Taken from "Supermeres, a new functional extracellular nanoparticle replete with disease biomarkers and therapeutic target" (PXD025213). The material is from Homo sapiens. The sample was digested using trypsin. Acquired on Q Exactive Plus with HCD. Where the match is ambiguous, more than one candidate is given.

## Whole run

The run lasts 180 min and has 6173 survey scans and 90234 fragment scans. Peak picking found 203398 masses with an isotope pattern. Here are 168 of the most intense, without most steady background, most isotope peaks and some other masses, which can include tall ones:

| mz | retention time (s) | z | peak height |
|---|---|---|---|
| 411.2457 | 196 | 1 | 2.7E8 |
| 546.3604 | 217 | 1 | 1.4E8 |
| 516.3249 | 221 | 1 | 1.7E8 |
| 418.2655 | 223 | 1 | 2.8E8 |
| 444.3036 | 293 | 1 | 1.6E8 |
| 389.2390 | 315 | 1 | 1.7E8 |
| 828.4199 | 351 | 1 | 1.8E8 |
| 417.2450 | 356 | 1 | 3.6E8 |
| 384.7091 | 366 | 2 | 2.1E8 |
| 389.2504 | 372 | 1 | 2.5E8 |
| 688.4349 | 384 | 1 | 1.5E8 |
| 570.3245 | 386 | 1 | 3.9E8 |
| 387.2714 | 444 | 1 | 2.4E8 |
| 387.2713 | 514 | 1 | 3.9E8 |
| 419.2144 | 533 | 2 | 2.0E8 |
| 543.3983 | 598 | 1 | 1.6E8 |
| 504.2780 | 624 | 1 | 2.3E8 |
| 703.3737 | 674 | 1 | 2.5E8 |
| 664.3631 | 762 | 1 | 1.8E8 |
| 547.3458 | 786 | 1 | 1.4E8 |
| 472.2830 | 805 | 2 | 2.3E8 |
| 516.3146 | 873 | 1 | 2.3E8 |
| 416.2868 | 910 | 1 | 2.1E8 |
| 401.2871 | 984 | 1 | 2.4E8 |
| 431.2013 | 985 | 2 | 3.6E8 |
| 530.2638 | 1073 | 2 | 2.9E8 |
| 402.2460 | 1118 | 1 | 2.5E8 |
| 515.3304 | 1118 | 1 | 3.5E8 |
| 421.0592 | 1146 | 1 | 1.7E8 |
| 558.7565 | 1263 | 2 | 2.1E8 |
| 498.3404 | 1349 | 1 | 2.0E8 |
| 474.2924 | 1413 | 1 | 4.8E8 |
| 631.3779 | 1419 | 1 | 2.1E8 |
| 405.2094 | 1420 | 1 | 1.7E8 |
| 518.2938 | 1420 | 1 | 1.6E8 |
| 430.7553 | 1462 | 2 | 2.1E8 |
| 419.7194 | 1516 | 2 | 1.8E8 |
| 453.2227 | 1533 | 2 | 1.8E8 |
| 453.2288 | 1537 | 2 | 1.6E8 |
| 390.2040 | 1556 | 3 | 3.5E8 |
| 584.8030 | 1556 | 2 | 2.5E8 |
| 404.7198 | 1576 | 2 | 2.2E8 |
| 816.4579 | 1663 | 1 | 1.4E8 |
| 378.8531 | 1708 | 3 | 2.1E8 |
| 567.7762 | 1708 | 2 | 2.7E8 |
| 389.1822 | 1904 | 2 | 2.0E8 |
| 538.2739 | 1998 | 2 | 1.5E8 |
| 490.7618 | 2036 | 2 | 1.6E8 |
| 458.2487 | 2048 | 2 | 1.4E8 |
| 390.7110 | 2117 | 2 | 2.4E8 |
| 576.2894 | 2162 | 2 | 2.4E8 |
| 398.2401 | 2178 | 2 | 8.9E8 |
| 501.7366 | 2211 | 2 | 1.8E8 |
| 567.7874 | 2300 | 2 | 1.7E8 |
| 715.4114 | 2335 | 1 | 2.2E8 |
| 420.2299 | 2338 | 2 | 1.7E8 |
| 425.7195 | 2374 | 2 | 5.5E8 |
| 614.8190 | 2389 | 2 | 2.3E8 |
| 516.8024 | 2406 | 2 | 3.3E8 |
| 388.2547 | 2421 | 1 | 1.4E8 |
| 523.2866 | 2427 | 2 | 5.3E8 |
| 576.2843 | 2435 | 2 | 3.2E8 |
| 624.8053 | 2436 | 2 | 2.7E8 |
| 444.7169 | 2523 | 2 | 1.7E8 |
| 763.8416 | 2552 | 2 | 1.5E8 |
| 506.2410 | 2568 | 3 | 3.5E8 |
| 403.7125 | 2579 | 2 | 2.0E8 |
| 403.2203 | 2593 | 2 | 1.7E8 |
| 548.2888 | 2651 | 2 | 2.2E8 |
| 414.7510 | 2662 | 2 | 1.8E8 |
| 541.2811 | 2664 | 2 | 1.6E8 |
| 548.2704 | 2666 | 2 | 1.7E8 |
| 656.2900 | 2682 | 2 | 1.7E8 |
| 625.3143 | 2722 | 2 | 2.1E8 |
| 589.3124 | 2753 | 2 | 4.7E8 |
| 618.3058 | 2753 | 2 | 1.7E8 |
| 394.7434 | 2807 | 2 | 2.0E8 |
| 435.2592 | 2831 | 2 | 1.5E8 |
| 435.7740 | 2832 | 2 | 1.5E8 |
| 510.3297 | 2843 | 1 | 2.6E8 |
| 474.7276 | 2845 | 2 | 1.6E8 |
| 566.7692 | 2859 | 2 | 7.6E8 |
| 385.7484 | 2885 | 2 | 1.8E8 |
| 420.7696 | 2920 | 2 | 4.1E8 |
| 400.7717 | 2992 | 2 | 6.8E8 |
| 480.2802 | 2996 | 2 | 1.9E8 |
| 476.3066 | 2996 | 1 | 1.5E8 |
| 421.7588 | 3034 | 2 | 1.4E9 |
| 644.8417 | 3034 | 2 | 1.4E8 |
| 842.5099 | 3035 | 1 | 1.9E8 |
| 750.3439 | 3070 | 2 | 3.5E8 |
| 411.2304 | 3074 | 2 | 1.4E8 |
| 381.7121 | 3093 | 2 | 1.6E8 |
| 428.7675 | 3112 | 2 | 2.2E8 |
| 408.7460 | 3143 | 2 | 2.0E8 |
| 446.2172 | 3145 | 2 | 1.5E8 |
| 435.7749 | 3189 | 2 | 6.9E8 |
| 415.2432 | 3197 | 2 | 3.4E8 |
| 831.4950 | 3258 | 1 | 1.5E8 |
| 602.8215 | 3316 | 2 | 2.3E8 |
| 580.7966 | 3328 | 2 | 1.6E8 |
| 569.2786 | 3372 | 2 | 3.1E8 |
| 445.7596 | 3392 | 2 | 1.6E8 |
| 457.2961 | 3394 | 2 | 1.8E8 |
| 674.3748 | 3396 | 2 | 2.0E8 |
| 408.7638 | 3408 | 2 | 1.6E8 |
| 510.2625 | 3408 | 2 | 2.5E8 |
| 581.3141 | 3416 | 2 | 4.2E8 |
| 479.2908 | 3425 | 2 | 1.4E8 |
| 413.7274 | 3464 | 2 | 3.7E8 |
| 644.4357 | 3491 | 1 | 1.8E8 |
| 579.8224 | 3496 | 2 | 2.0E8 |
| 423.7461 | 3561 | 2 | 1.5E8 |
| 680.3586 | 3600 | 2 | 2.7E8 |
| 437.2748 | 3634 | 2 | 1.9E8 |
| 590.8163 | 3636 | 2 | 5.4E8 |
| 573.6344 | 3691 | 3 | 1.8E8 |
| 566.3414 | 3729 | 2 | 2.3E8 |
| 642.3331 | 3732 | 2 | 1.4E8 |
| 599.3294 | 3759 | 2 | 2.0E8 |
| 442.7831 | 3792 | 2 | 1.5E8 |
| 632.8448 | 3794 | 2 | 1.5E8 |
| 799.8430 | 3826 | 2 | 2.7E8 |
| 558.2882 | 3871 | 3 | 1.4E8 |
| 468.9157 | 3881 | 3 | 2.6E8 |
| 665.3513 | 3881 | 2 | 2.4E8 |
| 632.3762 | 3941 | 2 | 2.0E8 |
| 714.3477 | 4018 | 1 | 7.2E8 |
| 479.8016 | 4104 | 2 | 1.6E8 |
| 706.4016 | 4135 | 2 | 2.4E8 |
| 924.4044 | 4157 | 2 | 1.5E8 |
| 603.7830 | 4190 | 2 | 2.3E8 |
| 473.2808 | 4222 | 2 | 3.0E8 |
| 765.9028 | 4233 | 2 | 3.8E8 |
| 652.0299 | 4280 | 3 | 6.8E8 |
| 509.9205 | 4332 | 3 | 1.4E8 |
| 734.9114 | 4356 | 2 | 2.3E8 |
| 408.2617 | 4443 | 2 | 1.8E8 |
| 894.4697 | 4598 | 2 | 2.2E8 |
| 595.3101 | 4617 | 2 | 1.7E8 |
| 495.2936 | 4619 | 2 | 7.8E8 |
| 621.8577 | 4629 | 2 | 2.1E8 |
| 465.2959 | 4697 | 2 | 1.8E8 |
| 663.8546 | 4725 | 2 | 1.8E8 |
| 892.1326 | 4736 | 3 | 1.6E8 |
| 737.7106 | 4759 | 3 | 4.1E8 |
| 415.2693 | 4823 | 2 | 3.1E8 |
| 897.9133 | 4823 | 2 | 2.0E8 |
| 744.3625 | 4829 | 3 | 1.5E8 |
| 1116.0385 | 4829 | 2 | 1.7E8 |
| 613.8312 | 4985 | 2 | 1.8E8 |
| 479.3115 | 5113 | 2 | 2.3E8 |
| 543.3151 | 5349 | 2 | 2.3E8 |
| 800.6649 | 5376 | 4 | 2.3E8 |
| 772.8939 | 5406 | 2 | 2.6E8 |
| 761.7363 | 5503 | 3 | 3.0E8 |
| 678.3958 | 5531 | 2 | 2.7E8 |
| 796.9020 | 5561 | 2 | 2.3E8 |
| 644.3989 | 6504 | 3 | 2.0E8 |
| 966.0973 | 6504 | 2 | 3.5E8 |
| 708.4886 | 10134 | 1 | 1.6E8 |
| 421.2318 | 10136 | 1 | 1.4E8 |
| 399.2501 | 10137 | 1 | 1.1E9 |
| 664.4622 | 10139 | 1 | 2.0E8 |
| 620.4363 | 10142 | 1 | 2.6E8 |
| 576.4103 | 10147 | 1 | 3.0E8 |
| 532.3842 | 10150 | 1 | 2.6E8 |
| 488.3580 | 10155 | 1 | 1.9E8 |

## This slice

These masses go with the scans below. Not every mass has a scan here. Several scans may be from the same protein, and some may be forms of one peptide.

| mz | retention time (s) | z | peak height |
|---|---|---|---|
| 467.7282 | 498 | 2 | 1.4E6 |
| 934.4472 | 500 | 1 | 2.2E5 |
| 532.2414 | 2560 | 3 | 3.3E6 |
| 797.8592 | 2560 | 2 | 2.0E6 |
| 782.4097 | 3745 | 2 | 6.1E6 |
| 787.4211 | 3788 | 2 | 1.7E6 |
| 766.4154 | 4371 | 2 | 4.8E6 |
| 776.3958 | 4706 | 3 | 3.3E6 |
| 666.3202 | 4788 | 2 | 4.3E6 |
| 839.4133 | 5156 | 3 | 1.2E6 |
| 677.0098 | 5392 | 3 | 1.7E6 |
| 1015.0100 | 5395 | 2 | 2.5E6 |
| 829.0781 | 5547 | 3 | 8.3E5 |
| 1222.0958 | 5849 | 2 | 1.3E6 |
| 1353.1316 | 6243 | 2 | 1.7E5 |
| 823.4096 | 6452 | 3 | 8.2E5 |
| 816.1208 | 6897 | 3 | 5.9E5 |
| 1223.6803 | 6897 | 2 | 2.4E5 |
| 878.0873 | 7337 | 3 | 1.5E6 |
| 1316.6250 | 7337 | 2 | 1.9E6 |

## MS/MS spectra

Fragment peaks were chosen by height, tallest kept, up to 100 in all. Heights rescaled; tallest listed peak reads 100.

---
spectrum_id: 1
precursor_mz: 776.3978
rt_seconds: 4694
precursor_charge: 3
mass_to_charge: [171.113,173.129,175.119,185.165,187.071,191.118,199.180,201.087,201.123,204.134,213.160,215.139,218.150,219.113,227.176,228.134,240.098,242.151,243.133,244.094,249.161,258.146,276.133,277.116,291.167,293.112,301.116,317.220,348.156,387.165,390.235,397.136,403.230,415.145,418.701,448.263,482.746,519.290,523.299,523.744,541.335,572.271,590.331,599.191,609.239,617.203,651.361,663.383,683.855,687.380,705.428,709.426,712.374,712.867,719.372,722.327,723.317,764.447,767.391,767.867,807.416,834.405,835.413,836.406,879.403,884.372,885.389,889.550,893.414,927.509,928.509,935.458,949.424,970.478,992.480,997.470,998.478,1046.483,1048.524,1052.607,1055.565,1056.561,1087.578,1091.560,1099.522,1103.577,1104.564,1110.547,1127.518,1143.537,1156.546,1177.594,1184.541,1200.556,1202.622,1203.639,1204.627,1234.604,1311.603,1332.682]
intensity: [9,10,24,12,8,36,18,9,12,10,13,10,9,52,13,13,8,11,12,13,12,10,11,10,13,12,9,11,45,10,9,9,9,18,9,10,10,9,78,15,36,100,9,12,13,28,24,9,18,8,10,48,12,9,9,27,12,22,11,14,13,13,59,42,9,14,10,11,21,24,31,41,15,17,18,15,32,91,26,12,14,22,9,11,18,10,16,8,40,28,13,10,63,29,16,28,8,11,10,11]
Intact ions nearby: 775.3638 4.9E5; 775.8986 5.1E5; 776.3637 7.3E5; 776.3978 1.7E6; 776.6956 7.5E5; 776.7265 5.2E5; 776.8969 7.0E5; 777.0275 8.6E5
Labelled peaks: -
Sequences that fit: unassigned

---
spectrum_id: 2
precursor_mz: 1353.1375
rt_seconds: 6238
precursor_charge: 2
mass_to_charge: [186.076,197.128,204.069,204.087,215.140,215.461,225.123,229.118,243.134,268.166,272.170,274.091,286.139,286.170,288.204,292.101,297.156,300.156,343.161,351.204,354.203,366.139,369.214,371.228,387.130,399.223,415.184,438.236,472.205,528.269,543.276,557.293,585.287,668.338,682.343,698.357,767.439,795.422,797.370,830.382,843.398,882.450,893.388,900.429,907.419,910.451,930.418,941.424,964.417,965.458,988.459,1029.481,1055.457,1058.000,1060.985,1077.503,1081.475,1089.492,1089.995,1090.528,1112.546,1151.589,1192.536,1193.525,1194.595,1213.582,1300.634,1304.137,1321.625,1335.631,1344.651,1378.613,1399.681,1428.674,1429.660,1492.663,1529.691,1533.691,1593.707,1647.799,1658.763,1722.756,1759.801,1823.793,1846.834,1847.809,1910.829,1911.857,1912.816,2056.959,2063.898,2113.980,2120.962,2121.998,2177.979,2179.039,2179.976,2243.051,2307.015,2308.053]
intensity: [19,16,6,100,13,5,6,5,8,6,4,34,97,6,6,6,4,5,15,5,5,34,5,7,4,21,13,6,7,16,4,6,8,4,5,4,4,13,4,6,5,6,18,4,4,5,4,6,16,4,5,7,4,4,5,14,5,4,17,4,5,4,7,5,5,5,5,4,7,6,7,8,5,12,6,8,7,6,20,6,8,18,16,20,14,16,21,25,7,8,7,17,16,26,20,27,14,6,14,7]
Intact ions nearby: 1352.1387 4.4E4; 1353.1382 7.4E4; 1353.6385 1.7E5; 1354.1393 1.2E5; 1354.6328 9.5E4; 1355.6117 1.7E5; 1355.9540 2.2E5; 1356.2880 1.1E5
Labelled peaks: y7 = 893.388, y8 = 964.417, y9 = 1077.503, y10 = 1192.536, y11 = 1378.613, y12 = 1492.663, y13 = 1593.707, y14 = 1722.756, y15 = 1823.793, y16 = 1910.829, y18 = 2120.962, y18++ = 1060.985, y19 = 2177.979, y19++ = 1089.492, y20 = 2307.015, b3 = 286.139, b4 = 399.223, b5 = 528.269, b6 = 585.287, b7 = 682.343, b8 = 795.422, b9 = 882.450, b11 = 1112.546, b12 = 1213.582, y15-CH4SO = 1759.801, y16-CH4SO = 1846.834, y18-CH4SO = 2056.959, y19-CH4SO = 2113.980, a4 = 371.228, a6 = 557.293, GPL internal = 268.166, IEG internal = 300.156
Sequences that fit:
1. GVEIEGPLSTETNWDIAH(+57.02)M(+15.99)ISGFE: 65%
2. anything else: 35%
From: Proteasome subunit beta type-4 (PSMB4, P28070), if the peptide is right

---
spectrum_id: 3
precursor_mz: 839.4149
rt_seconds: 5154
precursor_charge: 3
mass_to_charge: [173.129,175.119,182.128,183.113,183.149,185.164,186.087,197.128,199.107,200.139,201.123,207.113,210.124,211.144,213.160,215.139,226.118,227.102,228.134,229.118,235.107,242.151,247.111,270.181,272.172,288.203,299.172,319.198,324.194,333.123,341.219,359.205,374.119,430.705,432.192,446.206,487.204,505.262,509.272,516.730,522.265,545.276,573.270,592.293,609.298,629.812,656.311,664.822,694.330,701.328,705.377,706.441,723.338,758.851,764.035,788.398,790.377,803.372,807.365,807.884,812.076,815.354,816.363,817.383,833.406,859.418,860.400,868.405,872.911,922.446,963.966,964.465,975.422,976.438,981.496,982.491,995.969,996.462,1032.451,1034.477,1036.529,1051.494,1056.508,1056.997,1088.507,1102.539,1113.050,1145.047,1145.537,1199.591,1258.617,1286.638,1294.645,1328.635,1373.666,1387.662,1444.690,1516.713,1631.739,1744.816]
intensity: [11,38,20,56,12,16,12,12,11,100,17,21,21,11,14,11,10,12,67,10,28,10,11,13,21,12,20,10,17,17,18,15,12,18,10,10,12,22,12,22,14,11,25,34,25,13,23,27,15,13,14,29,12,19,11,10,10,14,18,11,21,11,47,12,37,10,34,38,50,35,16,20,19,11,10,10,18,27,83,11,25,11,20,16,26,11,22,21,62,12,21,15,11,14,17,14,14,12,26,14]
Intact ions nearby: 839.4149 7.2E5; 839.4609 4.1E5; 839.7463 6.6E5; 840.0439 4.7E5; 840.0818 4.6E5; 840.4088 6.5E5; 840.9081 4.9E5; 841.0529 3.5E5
Labelled peaks: y1 = 175.119, y2 = 272.172, y3 = 359.205, y4 = 522.265, y5 = 609.298, y6 = 803.372, y7 = 860.400, y7++ = 430.705, y8 = 975.422, y9 = 1032.451, y9++ = 516.730, y10 = 1145.537, y10++ = 573.270, y11++ = 629.812, y12 = 1387.662, y12++ = 694.330, y13 = 1516.713, y13++ = 758.851, y14 = 1631.739, y14++ = 816.363, y15 = 1744.816, y15++ = 872.911, y16++ = 922.446, y17++ = 995.969, y19++ = 1088.507, y20++ = 1145.047, b2 = 228.134, b3 = 341.219, b11 = 1258.617, y14-H2O++ = 807.365, y17-CH4SO++ = 963.966, y18-NH3++ = 1051.494, y19-CH4SO++ = 1056.508, y20-CH4SO++ = 1113.050, b2-H2O = 210.124, b3-NH3 = 324.194, b5-NH3 = 509.272, b6-NH3 = 656.311, b9-H2O = 982.491, a2 = 200.139, precursor-H2O+++ = 833.406, VL-CO internal = 185.164, GQ internal = 186.087, ID-CO internal = 201.123, VL internal = 213.160, ID internal = 229.118, M(+15.99)V internal = 247.111, VLG internal = 270.181, LGQ internal = 299.172, GQM(+15.99) internal = 333.123, DEE internal = 374.119, GQM(+15.99)V internal = 432.192, LGQM(+15.99) internal = 446.206, IDEE internal = 487.204, y17-CH4SO++ isotope = 964.465, y17++ isotope = 996.462
Sequences that fit:
1. QVLGQM(+15.99)VIDEELLGDGH(+57.02)SYSPR: 90%
From: Proteasome subunit beta type-4 (PSMB4, P28070)

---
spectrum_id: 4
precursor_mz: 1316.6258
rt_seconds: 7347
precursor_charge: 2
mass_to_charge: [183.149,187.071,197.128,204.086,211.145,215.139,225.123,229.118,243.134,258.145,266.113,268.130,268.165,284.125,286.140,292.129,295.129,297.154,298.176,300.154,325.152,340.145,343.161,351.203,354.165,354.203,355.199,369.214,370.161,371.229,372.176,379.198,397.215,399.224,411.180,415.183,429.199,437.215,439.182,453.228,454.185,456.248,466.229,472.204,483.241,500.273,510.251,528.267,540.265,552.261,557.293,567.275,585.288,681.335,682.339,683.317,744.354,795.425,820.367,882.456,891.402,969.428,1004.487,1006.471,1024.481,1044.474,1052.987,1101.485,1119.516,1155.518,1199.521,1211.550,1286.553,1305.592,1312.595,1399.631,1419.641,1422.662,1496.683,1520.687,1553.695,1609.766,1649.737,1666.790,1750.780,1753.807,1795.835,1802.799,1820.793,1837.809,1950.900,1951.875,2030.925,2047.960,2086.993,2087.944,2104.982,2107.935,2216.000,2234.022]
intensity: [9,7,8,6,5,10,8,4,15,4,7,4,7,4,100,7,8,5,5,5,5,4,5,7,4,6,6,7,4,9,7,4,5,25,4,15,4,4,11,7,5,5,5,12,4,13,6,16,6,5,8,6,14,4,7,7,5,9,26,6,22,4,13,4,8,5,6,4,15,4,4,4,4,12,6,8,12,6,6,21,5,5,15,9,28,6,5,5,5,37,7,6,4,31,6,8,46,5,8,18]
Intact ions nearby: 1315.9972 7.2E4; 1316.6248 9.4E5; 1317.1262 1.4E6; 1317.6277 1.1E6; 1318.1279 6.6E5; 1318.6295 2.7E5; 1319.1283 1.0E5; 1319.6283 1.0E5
Labelled peaks: y2 = 295.129, y4 = 439.182, y5 = 552.261, y6 = 683.317, y7 = 820.367, y8 = 891.402, y9 = 1004.487, y10 = 1119.516, y11 = 1305.592, y12 = 1419.641, y13 = 1520.687, y14 = 1649.737, y15 = 1750.780, y16 = 1837.809, y17 = 1950.900, y18 = 2047.960, y18++ = 1024.481, y19 = 2104.982, y19++ = 1052.987, y20 = 2234.022, b3 = 286.140, b4 = 399.224, b5 = 528.267, b6 = 585.288, b7 = 682.339, b8 = 795.425, b9 = 882.456, y16-NH3 = 1820.793, y18-NH3 = 2030.925, y19-NH3 = 2087.944, y19-NH3++ = 1044.474, y20-H2O = 2216.000, b3-H2O = 268.130, b5-H2O = 510.251, b6-H2O = 567.275, b14-NH3 = 1496.683, b17-NH3 = 1795.835, a3 = 258.145, a4 = 371.229, a5 = 500.273, a6 = 557.293, PL-CO internal = 183.149, EG internal = 187.071, PL internal = 211.145, EI-CO internal = 215.139, EI-H2O internal = 225.123, VE internal = 229.118, EI internal = 243.134, EGP-H2O internal = 266.113, GPL internal = 268.165, EGP internal = 284.125, SGF internal = 292.129, PLS internal = 298.176, IEG internal = 300.154, AHM internal = 340.145, EIE-H2O internal = 354.165, GPLS internal = 355.199, EIE internal = 372.176, EIEG internal = 429.199, DIAH internal = 437.215, IAHM internal = 453.228
Sequences that fit:
1. GVEIEGPLSTETNWDIAHMISGFE: 99%
From: Proteasome subunit beta type-4 (PSMB4, P28070)

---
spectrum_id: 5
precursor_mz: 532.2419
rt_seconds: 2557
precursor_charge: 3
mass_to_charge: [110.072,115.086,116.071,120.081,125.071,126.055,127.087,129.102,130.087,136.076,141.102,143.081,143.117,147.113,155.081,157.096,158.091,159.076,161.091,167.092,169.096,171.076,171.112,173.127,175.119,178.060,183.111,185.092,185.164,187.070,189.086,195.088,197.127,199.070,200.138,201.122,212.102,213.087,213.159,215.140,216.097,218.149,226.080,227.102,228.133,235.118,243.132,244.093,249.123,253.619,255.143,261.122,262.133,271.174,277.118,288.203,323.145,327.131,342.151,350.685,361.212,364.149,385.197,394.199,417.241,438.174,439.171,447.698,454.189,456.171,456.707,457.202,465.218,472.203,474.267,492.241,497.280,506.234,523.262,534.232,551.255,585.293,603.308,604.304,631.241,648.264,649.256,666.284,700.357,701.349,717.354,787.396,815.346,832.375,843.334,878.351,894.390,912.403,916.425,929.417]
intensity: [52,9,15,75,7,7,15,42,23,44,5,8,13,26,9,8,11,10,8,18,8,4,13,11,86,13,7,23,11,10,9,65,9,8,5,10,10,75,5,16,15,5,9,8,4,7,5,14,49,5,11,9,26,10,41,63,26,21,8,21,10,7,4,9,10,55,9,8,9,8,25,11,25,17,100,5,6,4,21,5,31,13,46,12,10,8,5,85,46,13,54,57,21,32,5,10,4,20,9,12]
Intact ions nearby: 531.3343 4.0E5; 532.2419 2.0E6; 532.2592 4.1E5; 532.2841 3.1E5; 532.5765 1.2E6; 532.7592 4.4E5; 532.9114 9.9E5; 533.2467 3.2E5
Labelled peaks: y1 = 175.119, y2 = 288.203, y3 = 417.241, y4 = 474.267, y5 = 603.308, y6 = 717.354, y7 = 832.375, y8 = 929.417, y8++ = 465.218, b2 = 195.088, b3 = 323.145, b4 = 438.174, b5 = 551.255, b6 = 666.284, b8 = 878.351, y1-NH3 = 158.091, y2-NH3 = 271.174, y5-H2O = 585.293, y7-NH3 = 815.346, y8-NH3 = 912.403, y8-NH3++ = 456.707, b5-NH3 = 534.232, b6-H2O = 648.264, b6-NH3 = 649.256, a2 = 167.092, a5 = 523.262, EG-CO internal = 159.076, DP-CO internal = 185.092, EG internal = 187.070, DP internal = 213.087, EL-CO internal = 215.140, QD-CO internal = 216.097, EL internal = 243.132, QD internal = 244.093, PDN internal = 327.131, PDNE internal = 456.171, QDLD internal = 472.203, immonium H = 110.072
Sequences that fit:
1. GHQDLDPDNEGELR: 99%
From: Zinc transporter ZIP10 (SLC39A10, Q9ULF5)

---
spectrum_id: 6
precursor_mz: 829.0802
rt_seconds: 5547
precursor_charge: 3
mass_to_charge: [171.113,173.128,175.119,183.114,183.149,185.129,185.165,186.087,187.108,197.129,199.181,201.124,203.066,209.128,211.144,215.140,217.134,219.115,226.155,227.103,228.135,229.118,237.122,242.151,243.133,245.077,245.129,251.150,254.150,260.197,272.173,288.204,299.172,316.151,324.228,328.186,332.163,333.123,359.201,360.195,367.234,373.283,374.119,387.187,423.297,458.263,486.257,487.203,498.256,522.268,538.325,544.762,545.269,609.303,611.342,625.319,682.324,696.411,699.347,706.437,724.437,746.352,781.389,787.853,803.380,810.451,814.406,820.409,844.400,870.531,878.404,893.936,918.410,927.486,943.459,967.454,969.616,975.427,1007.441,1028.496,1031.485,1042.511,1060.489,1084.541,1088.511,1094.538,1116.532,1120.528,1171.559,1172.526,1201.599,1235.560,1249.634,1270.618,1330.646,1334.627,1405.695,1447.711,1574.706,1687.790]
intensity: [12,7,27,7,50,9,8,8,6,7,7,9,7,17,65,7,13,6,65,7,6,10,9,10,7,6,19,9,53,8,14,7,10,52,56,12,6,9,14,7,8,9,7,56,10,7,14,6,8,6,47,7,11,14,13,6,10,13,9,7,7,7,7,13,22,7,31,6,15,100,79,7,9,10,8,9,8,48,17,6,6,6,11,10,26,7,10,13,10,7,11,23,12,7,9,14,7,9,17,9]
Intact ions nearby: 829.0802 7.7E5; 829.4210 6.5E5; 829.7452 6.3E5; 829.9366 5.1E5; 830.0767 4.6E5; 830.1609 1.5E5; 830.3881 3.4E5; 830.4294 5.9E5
Relative to scan 3, the neutral mass is about 31.00 Da lighter. The peaks in common include scan 3's y1, y2, y3, y4 and y5.
Labelled peaks: y1 = 175.119, y2 = 272.173, y3 = 359.201, y4 = 522.268, y5 = 609.303, y6 = 746.352, y7 = 803.380, y8 = 918.410, y9 = 975.427, y10 = 1088.511, y10++ = 544.762, y11 = 1201.599, y12 = 1330.646, y14 = 1574.706, y14++ = 787.853, y15 = 1687.790, y15++ = 844.400, y16++ = 893.936, y17++ = 967.454, y18++ = 1031.485, y20++ = 1116.532, b2 = 254.150, b3 = 367.234, b6 = 699.347, y20-CH4SO++ = 1084.541, b2-NH3 = 237.122, b6-NH3 = 682.324, b7-NH3 = 781.389, a2 = 226.155, LGQ internal = 299.172, VID internal = 328.186, GQM(+15.99) internal = 333.123, M(+15.99)VI internal = 360.195, DEE internal = 374.119, IDEE internal = 487.203
Sequences that fit:
1. (+26.02)-QVLGQM(+15.99)VIDEELLGDGHSYSPR: 85%
2. anything else: 15%
From: Proteasome subunit beta type-4 (PSMB4, P28070)

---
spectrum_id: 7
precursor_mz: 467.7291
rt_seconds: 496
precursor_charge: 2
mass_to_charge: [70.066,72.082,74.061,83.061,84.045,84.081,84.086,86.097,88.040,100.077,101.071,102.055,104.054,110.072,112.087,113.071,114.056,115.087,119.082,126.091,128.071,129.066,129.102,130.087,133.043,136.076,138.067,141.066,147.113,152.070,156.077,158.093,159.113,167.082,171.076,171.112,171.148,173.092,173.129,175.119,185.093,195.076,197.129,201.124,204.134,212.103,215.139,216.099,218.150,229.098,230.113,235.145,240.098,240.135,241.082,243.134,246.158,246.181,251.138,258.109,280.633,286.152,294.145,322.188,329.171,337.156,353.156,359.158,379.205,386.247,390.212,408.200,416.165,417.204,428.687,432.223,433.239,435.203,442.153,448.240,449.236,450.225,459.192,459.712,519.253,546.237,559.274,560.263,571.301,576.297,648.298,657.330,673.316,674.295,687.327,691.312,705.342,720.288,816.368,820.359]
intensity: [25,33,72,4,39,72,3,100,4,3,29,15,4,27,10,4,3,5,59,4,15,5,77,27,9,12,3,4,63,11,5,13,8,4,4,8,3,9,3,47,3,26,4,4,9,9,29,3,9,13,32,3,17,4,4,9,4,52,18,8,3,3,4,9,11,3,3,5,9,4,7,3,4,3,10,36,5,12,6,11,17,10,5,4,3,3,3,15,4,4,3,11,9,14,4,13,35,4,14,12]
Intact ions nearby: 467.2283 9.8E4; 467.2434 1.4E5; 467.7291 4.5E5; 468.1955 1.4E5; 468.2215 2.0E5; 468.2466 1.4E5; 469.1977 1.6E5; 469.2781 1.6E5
Labelled peaks: y1 = 147.113, y2 = 246.181, y4 = 448.240, y5 = 576.297, y6 = 705.342, y7++ = 417.204, b2 = 230.113, b3 = 359.158, y1-H2O = 129.102, y1-NH3 = 130.087, y5-NH3 = 559.274, y6-H2O = 687.327, y7-NH3 = 816.368, y7-H2O++ = 408.200, b2-H2O = 212.103, a1 = 74.061, immonium V = 72.082, immonium E-H2O = 84.045, immonium K-NH3 = 84.081, immonium D = 88.040, immonium Q = 101.071, immonium E = 102.055
Sequences that fit:
1. TQEQSDVK: 99%
From: Zinc transporter ZIP10 (SLC39A10, Q9ULF5)

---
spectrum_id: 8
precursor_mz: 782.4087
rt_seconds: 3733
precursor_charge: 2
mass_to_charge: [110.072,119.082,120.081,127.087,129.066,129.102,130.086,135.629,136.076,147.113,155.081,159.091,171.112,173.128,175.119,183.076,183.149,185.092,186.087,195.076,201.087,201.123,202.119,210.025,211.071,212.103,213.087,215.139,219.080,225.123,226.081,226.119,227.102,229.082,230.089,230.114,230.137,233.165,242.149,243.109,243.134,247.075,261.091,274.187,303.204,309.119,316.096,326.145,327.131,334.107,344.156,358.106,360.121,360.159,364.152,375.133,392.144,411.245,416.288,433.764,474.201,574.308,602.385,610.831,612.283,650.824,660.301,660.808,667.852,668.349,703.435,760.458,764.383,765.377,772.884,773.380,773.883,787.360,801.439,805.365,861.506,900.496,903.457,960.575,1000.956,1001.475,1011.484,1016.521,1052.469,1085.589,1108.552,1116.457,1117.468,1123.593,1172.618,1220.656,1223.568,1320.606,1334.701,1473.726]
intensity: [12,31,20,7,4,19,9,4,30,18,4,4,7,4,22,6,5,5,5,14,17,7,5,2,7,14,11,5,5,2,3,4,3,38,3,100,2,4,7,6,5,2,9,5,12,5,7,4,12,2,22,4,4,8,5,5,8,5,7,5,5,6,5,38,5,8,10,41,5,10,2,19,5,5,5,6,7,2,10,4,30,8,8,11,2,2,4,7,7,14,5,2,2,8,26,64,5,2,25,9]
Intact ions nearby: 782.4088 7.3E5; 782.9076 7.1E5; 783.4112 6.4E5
Labelled peaks: y1 = 147.113, y3 = 303.204, y4 = 416.288, y6 = 602.385, y7 = 703.435, y8 = 760.458, y9 = 861.506, y10 = 960.575, y11 = 1123.593, y12 = 1220.656, y12++ = 610.831, y13 = 1334.701, y13++ = 667.852, b2 = 230.114, b3 = 344.156, y1-H2O = 129.102, y1-NH3 = 130.086, b2-H2O = 212.103, b2-NH3 = 213.087, b3-H2O = 326.145, b3-NH3 = 327.131, a2 = 202.119, LG internal = 171.112, VT-CO internal = 173.128, VT internal = 201.123, QN internal = 243.109, PM(+31.99) internal = 261.091, PM(+31.99)V internal = 360.159, M(+31.99)VT internal = 364.152, NPM(+31.99) internal = 375.133, NPM(+31.99)V internal = 474.201
Sequences that fit:
1. TQNPM(+31.99)VTGTSVLGVK: 90%
From: Proteasome subunit beta type-4 (PSMB4, P28070)

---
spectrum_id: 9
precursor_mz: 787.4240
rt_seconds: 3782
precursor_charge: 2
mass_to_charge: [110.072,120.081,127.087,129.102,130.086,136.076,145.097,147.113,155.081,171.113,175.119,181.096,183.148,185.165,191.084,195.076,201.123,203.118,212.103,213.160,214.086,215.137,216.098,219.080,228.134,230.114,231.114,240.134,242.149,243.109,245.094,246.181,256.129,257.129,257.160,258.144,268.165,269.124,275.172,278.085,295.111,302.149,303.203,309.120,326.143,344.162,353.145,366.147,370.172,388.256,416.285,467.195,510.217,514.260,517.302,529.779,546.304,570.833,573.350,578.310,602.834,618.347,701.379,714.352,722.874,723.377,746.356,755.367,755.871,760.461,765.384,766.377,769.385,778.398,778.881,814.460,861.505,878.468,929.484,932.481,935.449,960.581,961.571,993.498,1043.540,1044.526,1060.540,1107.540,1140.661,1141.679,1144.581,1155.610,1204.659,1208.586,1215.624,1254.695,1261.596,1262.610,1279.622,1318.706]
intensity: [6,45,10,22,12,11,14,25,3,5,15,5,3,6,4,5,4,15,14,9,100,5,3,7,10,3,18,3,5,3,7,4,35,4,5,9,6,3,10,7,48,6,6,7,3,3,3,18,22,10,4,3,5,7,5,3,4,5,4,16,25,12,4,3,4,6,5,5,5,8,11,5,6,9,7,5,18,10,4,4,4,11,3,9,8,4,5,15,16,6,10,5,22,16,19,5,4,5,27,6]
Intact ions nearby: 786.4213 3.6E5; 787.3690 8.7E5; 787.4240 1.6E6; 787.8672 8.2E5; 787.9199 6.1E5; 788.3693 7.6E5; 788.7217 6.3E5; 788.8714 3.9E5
Relative to scan 8, this peptide measures about 10.03 Da heavier. Recurring here: scan 8's y1, y3, y4, y8, y9 and y10.
Labelled peaks: y1 = 147.113, y2 = 246.181, y3 = 303.203, y4 = 416.285, y8 = 760.461, y9 = 861.505, y10 = 960.581, y12 = 1204.659, y12++ = 602.834, y13 = 1318.706, b2 = 256.129, b3 = 370.172, y1-H2O = 129.102, y1-NH3 = 130.086, y12-CH4SO = 1140.661, y12-CH4SO++ = 570.833, b3-NH3 = 353.145, a2 = 228.134, VTG-H2O internal = 240.134, VTG internal = 258.144, PM(+15.99)V internal = 344.162
Sequences that fit:
1. (+26.02)-TQNPM(+15.99)VTGTSVLGVK: 85%
2. anything else: 15%
From: Proteasome subunit beta type-4 (PSMB4, P28070)

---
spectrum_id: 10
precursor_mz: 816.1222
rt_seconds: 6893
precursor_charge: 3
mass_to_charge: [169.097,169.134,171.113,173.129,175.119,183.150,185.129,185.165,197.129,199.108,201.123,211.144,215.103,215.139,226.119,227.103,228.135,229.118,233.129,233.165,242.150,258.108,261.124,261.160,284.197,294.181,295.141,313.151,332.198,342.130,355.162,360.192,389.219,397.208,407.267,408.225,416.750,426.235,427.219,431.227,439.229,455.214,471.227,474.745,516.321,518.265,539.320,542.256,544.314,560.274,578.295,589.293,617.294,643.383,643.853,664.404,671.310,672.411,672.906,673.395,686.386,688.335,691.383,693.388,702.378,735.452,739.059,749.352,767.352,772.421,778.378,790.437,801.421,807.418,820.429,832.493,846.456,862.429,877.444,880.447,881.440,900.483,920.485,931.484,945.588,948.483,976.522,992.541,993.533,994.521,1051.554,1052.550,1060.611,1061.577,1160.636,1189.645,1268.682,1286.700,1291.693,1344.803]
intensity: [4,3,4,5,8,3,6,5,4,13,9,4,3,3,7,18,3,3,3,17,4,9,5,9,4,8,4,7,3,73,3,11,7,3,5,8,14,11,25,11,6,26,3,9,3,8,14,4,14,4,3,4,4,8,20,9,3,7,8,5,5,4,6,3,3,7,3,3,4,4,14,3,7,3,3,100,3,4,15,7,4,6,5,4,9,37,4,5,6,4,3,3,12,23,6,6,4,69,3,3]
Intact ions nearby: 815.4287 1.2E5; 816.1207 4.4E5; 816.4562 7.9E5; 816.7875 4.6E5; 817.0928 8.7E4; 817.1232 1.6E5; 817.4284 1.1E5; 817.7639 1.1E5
Labelled peaks: y2 = 294.181, y3 = 407.267, y6 = 664.404, y8 = 832.493, y8++ = 416.750, y10 = 1060.611, y11 = 1189.645, y12 = 1286.700, y12++ = 643.853, y13++ = 693.388, b2 = 261.160, b3 = 389.219, b4 = 518.265, b6 = 778.378, b7 = 877.444, b8 = 948.483, b9 = 1061.577, b10 = 1160.636, y12-H2O = 1268.682, a2 = 233.165, a8 = 920.485, PA internal = 169.097, VP-CO internal = 169.134, VA internal = 171.113, SI-CO internal = 173.129, IP-CO internal = 183.150, AL internal = 185.129, VP internal = 197.129, EP-CO internal = 199.108, SI internal = 201.123, IP internal = 211.144, PAG internal = 226.119, EP internal = 227.103, DI internal = 229.118, PY-CO internal = 233.129, IQ internal = 242.150, QE internal = 258.108, PY internal = 261.124, VAL internal = 284.197, PAGS internal = 313.151, PED internal = 342.130, QEP internal = 355.162, PYV internal = 360.192, DIPA internal = 397.208, PAGSI internal = 426.235, PYVA internal = 431.227, PEDI internal = 455.214, PAGSII internal = 539.320, PYVAL internal = 544.314, PYVALV internal = 643.383
Sequences that fit:
1. FIQEPYVALVPEDIPAGSIIFK: 99%
From: Cadherin-related family member 1 (CDHR1, Q96JP9)

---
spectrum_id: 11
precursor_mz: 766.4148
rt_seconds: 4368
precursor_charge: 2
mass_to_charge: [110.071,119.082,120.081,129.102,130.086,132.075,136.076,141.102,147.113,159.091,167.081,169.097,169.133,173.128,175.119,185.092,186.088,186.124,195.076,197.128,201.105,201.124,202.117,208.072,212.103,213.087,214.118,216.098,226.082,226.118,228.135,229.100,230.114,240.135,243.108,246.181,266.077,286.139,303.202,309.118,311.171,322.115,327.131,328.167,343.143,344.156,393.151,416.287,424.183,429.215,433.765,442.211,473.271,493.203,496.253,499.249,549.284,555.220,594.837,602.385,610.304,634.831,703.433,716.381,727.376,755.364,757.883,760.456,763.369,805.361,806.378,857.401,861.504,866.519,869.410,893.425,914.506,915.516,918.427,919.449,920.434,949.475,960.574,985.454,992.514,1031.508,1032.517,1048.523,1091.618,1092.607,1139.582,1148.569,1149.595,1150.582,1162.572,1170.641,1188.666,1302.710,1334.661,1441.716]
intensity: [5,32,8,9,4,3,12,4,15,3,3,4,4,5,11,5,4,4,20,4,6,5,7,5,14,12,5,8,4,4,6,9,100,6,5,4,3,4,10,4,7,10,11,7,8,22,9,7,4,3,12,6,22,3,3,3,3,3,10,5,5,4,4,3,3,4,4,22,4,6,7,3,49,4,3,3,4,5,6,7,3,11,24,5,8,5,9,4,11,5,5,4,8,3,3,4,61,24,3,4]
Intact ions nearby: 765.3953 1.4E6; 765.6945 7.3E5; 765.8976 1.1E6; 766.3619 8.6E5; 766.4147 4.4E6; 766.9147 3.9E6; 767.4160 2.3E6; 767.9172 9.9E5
Relative to scan 8, the neutral mass is about 31.99 Da lighter. Shared peaks include scan 8's y1, y3, y4, y6, y7, y8, y9 and y10. Moved by the same mass, divided by the ion's charge: that scan's y11 to 1091.618, y12 to 1188.666, y12++ to 594.837, y13 to 1302.710.
Labelled peaks: y1 = 147.113, y2 = 246.181, y3 = 303.202, y4 = 416.287, y6 = 602.385, y7 = 703.433, y8 = 760.456, y9 = 861.504, y10 = 960.574, y11 = 1091.618, y12 = 1188.666, y12++ = 594.837, y13 = 1302.710, b2 = 230.114, b3 = 344.156, y1-H2O = 129.102, y1-NH3 = 130.086, b2-H2O = 212.103, b2-NH3 = 213.087, b3-NH3 = 327.131, b4-NH3 = 424.183, b5-NH3 = 555.220, a2 = 202.117, VT-CO internal = 173.128, PM-CO internal = 201.105, VT internal = 201.124, PM internal = 229.100, QN internal = 243.108, PMV internal = 328.167, NPM internal = 343.143, PMVT internal = 429.215, NPMV internal = 442.211
Sequences that fit:
1. TQNPMVTGTSVLGVK: 99%
From: Proteasome subunit beta type-4 (PSMB4, P28070)

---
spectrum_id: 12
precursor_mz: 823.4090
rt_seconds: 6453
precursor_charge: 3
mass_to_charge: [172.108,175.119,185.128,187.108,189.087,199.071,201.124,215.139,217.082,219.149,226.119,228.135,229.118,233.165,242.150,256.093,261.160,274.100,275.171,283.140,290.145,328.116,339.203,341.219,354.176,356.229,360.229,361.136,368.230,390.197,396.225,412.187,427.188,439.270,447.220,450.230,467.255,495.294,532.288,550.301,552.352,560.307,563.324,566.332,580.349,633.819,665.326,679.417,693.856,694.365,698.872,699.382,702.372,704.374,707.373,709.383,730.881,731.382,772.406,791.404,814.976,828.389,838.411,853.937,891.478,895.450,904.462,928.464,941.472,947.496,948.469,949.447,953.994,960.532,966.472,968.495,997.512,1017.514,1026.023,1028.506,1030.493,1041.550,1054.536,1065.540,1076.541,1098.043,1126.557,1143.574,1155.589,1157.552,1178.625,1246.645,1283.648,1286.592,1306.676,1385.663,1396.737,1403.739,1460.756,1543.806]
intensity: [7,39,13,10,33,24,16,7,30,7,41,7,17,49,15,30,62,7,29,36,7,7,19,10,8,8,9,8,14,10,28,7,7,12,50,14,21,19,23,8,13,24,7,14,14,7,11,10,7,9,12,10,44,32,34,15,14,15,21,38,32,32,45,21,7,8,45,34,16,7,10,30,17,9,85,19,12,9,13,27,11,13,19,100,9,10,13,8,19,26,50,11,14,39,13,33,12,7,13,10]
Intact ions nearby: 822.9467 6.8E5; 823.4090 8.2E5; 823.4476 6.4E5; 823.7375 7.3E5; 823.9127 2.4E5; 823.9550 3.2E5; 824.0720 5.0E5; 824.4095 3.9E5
Labelled peaks: y1 = 175.119, y2 = 290.145, y6 = 704.374, y7 = 791.404, y8 = 928.464, y9 = 1041.550, y10 = 1155.589, y11 = 1283.648, y12 = 1396.737, y12++ = 698.872, y13 = 1543.806, y13++ = 772.406, y14++ = 853.937, y15++ = 904.462, y16++ = 953.994, y17++ = 997.512, y18++ = 1026.023, y19++ = 1054.536, y20++ = 1098.043, y21++ = 1126.557, b2 = 217.082, b3 = 274.100, b4 = 361.136, y11-NH3++ = 633.819, y15-H2O++ = 895.450, y18-NH3++ = 1017.514, b2-H2O = 199.071, b3-H2O = 256.093, a2 = 189.087, TYF internal = 412.187
Sequences that fit:
1. DTGSGGSVTYFLQNLHSPFAVDR: 90%
From: Cadherin-related family member 1 (CDHR1, Q96JP9)
Another precursor seems to contribute: LAGPQLVQMFIGDGAK [z=2] - b2 = 185.128, b3 = 242.150, y3 = 275.171, b4 = 339.203, y4 = 390.197, y5 = 447.220, y6 = 560.307, b6 = 580.349, b7 = 679.417, y7 = 707.373, y8 = 838.411, y9 = 966.472, y10 = 1065.540, y11 = 1178.625, y12 = 1306.676, y13 = 1403.739, y14 = 1460.756

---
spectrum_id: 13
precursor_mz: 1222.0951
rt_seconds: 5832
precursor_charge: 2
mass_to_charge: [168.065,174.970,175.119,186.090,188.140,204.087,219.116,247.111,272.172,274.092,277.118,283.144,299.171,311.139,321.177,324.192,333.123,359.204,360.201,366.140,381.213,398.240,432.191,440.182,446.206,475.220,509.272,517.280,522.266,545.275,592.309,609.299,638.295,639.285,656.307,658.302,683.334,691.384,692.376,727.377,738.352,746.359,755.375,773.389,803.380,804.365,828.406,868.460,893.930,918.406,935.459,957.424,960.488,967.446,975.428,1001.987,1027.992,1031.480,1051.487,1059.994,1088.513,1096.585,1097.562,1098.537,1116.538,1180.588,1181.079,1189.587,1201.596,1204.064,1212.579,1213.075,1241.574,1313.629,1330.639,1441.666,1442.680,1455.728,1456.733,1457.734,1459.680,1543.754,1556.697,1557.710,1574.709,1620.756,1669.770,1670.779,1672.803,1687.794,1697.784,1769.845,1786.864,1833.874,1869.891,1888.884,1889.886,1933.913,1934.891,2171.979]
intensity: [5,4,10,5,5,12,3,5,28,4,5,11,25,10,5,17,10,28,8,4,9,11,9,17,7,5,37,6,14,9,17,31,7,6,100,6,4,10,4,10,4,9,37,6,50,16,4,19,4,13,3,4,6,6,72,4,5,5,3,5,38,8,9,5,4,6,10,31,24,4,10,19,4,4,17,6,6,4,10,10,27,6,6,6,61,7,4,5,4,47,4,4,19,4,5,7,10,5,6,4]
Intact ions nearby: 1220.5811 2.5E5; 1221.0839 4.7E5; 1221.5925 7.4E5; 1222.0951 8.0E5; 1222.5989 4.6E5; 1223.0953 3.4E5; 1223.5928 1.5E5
Compared with scan 3, this peptide measures about 73.05 Da lighter. Shared peaks include scan 3's y1, y2, y3, y4 and y5.
Labelled peaks: y1 = 175.119, y2 = 272.172, y3 = 359.204, y4 = 522.266, y5 = 609.299, y6 = 746.359, y7 = 803.380, y8 = 918.406, y9 = 975.428, y10 = 1088.513, y11 = 1201.596, y12 = 1330.639, y13 = 1459.680, y14 = 1574.709, y15 = 1687.794, y16 = 1786.864, y16++ = 893.930, b4 = 398.240, y9-H2O = 957.424, y13-H2O = 1441.666, y14-H2O = 1556.697, y15-H2O = 1669.770, y15-NH3 = 1670.779, y16-NH3 = 1769.845, b3-NH3 = 324.192, b4-NH3 = 381.213, b5-NH3 = 509.272, LGQ internal = 299.171, y13-H2O isotope = 1442.680, y14-H2O isotope = 1557.710
Sequences that fit:
1. QVLGQMVIDEELLGDGHSYSPR: 99%
From: Proteasome subunit beta type-4 (PSMB4, P28070)

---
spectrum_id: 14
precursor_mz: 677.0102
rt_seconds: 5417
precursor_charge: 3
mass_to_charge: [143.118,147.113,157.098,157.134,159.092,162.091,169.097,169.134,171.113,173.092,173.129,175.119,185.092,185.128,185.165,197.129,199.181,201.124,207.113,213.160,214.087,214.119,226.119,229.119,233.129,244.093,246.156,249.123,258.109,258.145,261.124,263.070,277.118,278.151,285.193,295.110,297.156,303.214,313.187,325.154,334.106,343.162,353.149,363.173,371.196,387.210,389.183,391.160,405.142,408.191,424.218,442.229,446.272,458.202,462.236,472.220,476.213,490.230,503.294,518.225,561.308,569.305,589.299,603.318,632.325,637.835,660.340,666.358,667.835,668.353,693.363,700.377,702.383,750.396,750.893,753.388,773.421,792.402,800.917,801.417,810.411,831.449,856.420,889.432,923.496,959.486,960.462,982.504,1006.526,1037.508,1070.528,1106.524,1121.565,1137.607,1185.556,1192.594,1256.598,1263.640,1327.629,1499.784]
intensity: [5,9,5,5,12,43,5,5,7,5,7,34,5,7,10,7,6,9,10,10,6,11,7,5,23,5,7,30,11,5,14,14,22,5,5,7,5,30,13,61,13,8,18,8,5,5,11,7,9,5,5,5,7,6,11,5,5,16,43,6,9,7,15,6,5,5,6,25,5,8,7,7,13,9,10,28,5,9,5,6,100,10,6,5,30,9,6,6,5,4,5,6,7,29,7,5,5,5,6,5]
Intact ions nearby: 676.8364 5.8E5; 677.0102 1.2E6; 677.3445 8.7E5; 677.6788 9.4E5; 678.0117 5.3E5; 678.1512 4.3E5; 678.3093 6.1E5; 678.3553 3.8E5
Labelled peaks: y1 = 175.119, y2 = 246.156, y4 = 446.272, y5 = 503.294, y6 = 666.358, y7 = 753.388, y8 = 810.411, y9 = 923.496, y10 = 1070.528, y11 = 1185.556, y12 = 1256.598, y13 = 1327.629, b2 = 277.118, b4 = 391.160, b5 = 490.230, b6 = 589.299, b7 = 702.383, b8 = 773.421, b10 = 959.486, b11 = 1106.524, y8-H2O = 792.402, y10-CH4SO = 1006.526, y11-CH4SO = 1121.565, y12-CH4SO = 1192.594, y13-CH4SO = 1263.640, b5-H2O = 472.220, a2 = 249.123, a5 = 462.236, GGV internal = 214.119, EGG internal = 244.093, AAD internal = 258.109, LGS internal = 258.145, GGVV internal = 313.187, ADM(+15.99) internal = 334.106, EGGV internal = 343.162, IAAD internal = 371.196, AADM(+15.99) internal = 405.142
Sequences that fit:
1. FEGGVVIAADM(+15.99)LGSYGSLAR: 99%
From: Proteasome subunit beta type-4 (PSMB4, P28070)

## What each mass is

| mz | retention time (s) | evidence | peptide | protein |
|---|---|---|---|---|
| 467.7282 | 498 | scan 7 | TQEQSDVK | SLC39A10 |
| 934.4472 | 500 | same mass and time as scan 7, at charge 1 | TQEQSDVK | SLC39A10 |
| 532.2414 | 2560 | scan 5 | GHQDLDPDNEGELR | SLC39A10 |
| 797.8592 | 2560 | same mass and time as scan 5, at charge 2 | GHQDLDPDNEGELR | SLC39A10 |
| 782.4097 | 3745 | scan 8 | TQNPM(+31.99)VTGTSVLGVK | PSMB4 |
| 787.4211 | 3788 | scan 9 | (+26.02)-TQNPM(+15.99)VTGTSVLGVK | PSMB4 |
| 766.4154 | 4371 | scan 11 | TQNPMVTGTSVLGVK | PSMB4 |
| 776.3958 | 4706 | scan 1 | unassigned | - |
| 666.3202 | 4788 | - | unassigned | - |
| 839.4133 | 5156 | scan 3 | QVLGQM(+15.99)VIDEELLGDGH(+57.02)SYSPR | PSMB4 |
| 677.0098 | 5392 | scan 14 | FEGGVVIAADM(+15.99)LGSYGSLAR | PSMB4 |
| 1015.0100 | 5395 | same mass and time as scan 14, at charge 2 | FEGGVVIAADM(+15.99)LGSYGSLAR | PSMB4 |
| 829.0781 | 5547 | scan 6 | (+26.02)-QVLGQM(+15.99)VIDEELLGDGHSYSPR | PSMB4 |
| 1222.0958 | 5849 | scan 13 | QVLGQMVIDEELLGDGHSYSPR | PSMB4 |
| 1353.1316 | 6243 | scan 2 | GVEIEGPLSTETNWDIAH(+57.02)M(+15.99)ISGFE (uncertain) | PSMB4, if the peptide is right |
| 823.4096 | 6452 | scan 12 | DTGSGGSVTYFLQNLHSPFAVDR | CDHR1 |
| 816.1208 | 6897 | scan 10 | FIQEPYVALVPEDIPAGSIIFK | CDHR1 |
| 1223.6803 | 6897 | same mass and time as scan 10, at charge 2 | FIQEPYVALVPEDIPAGSIIFK | CDHR1 |
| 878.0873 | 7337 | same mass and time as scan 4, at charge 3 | GVEIEGPLSTETNWDIAHMISGFE | PSMB4 |
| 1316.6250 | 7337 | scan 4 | GVEIEGPLSTETNWDIAHMISGFE | PSMB4 |

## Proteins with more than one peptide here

- Scans 3, 4, 6, 8, 9, 11, 13 and 14: 4 peptides of Proteasome subunit beta type-4 (PSMB4, P28070). These scans cover residues 46-80, 110-131 and 241-264 of its 264 residues. Scan 2 may belong here too.
- Scans 5 and 7: 2 peptides of Zinc transporter ZIP10 (SLC39A10, Q9ULF5). These scans cover residues 220-227 and 293-306 of its 831 residues.
- Scans 10 and 12: 2 peptides of Cadherin-related family member 1 (CDHR1, Q96JP9). These scans cover residues 135-156 and 163-185 of its 859 residues.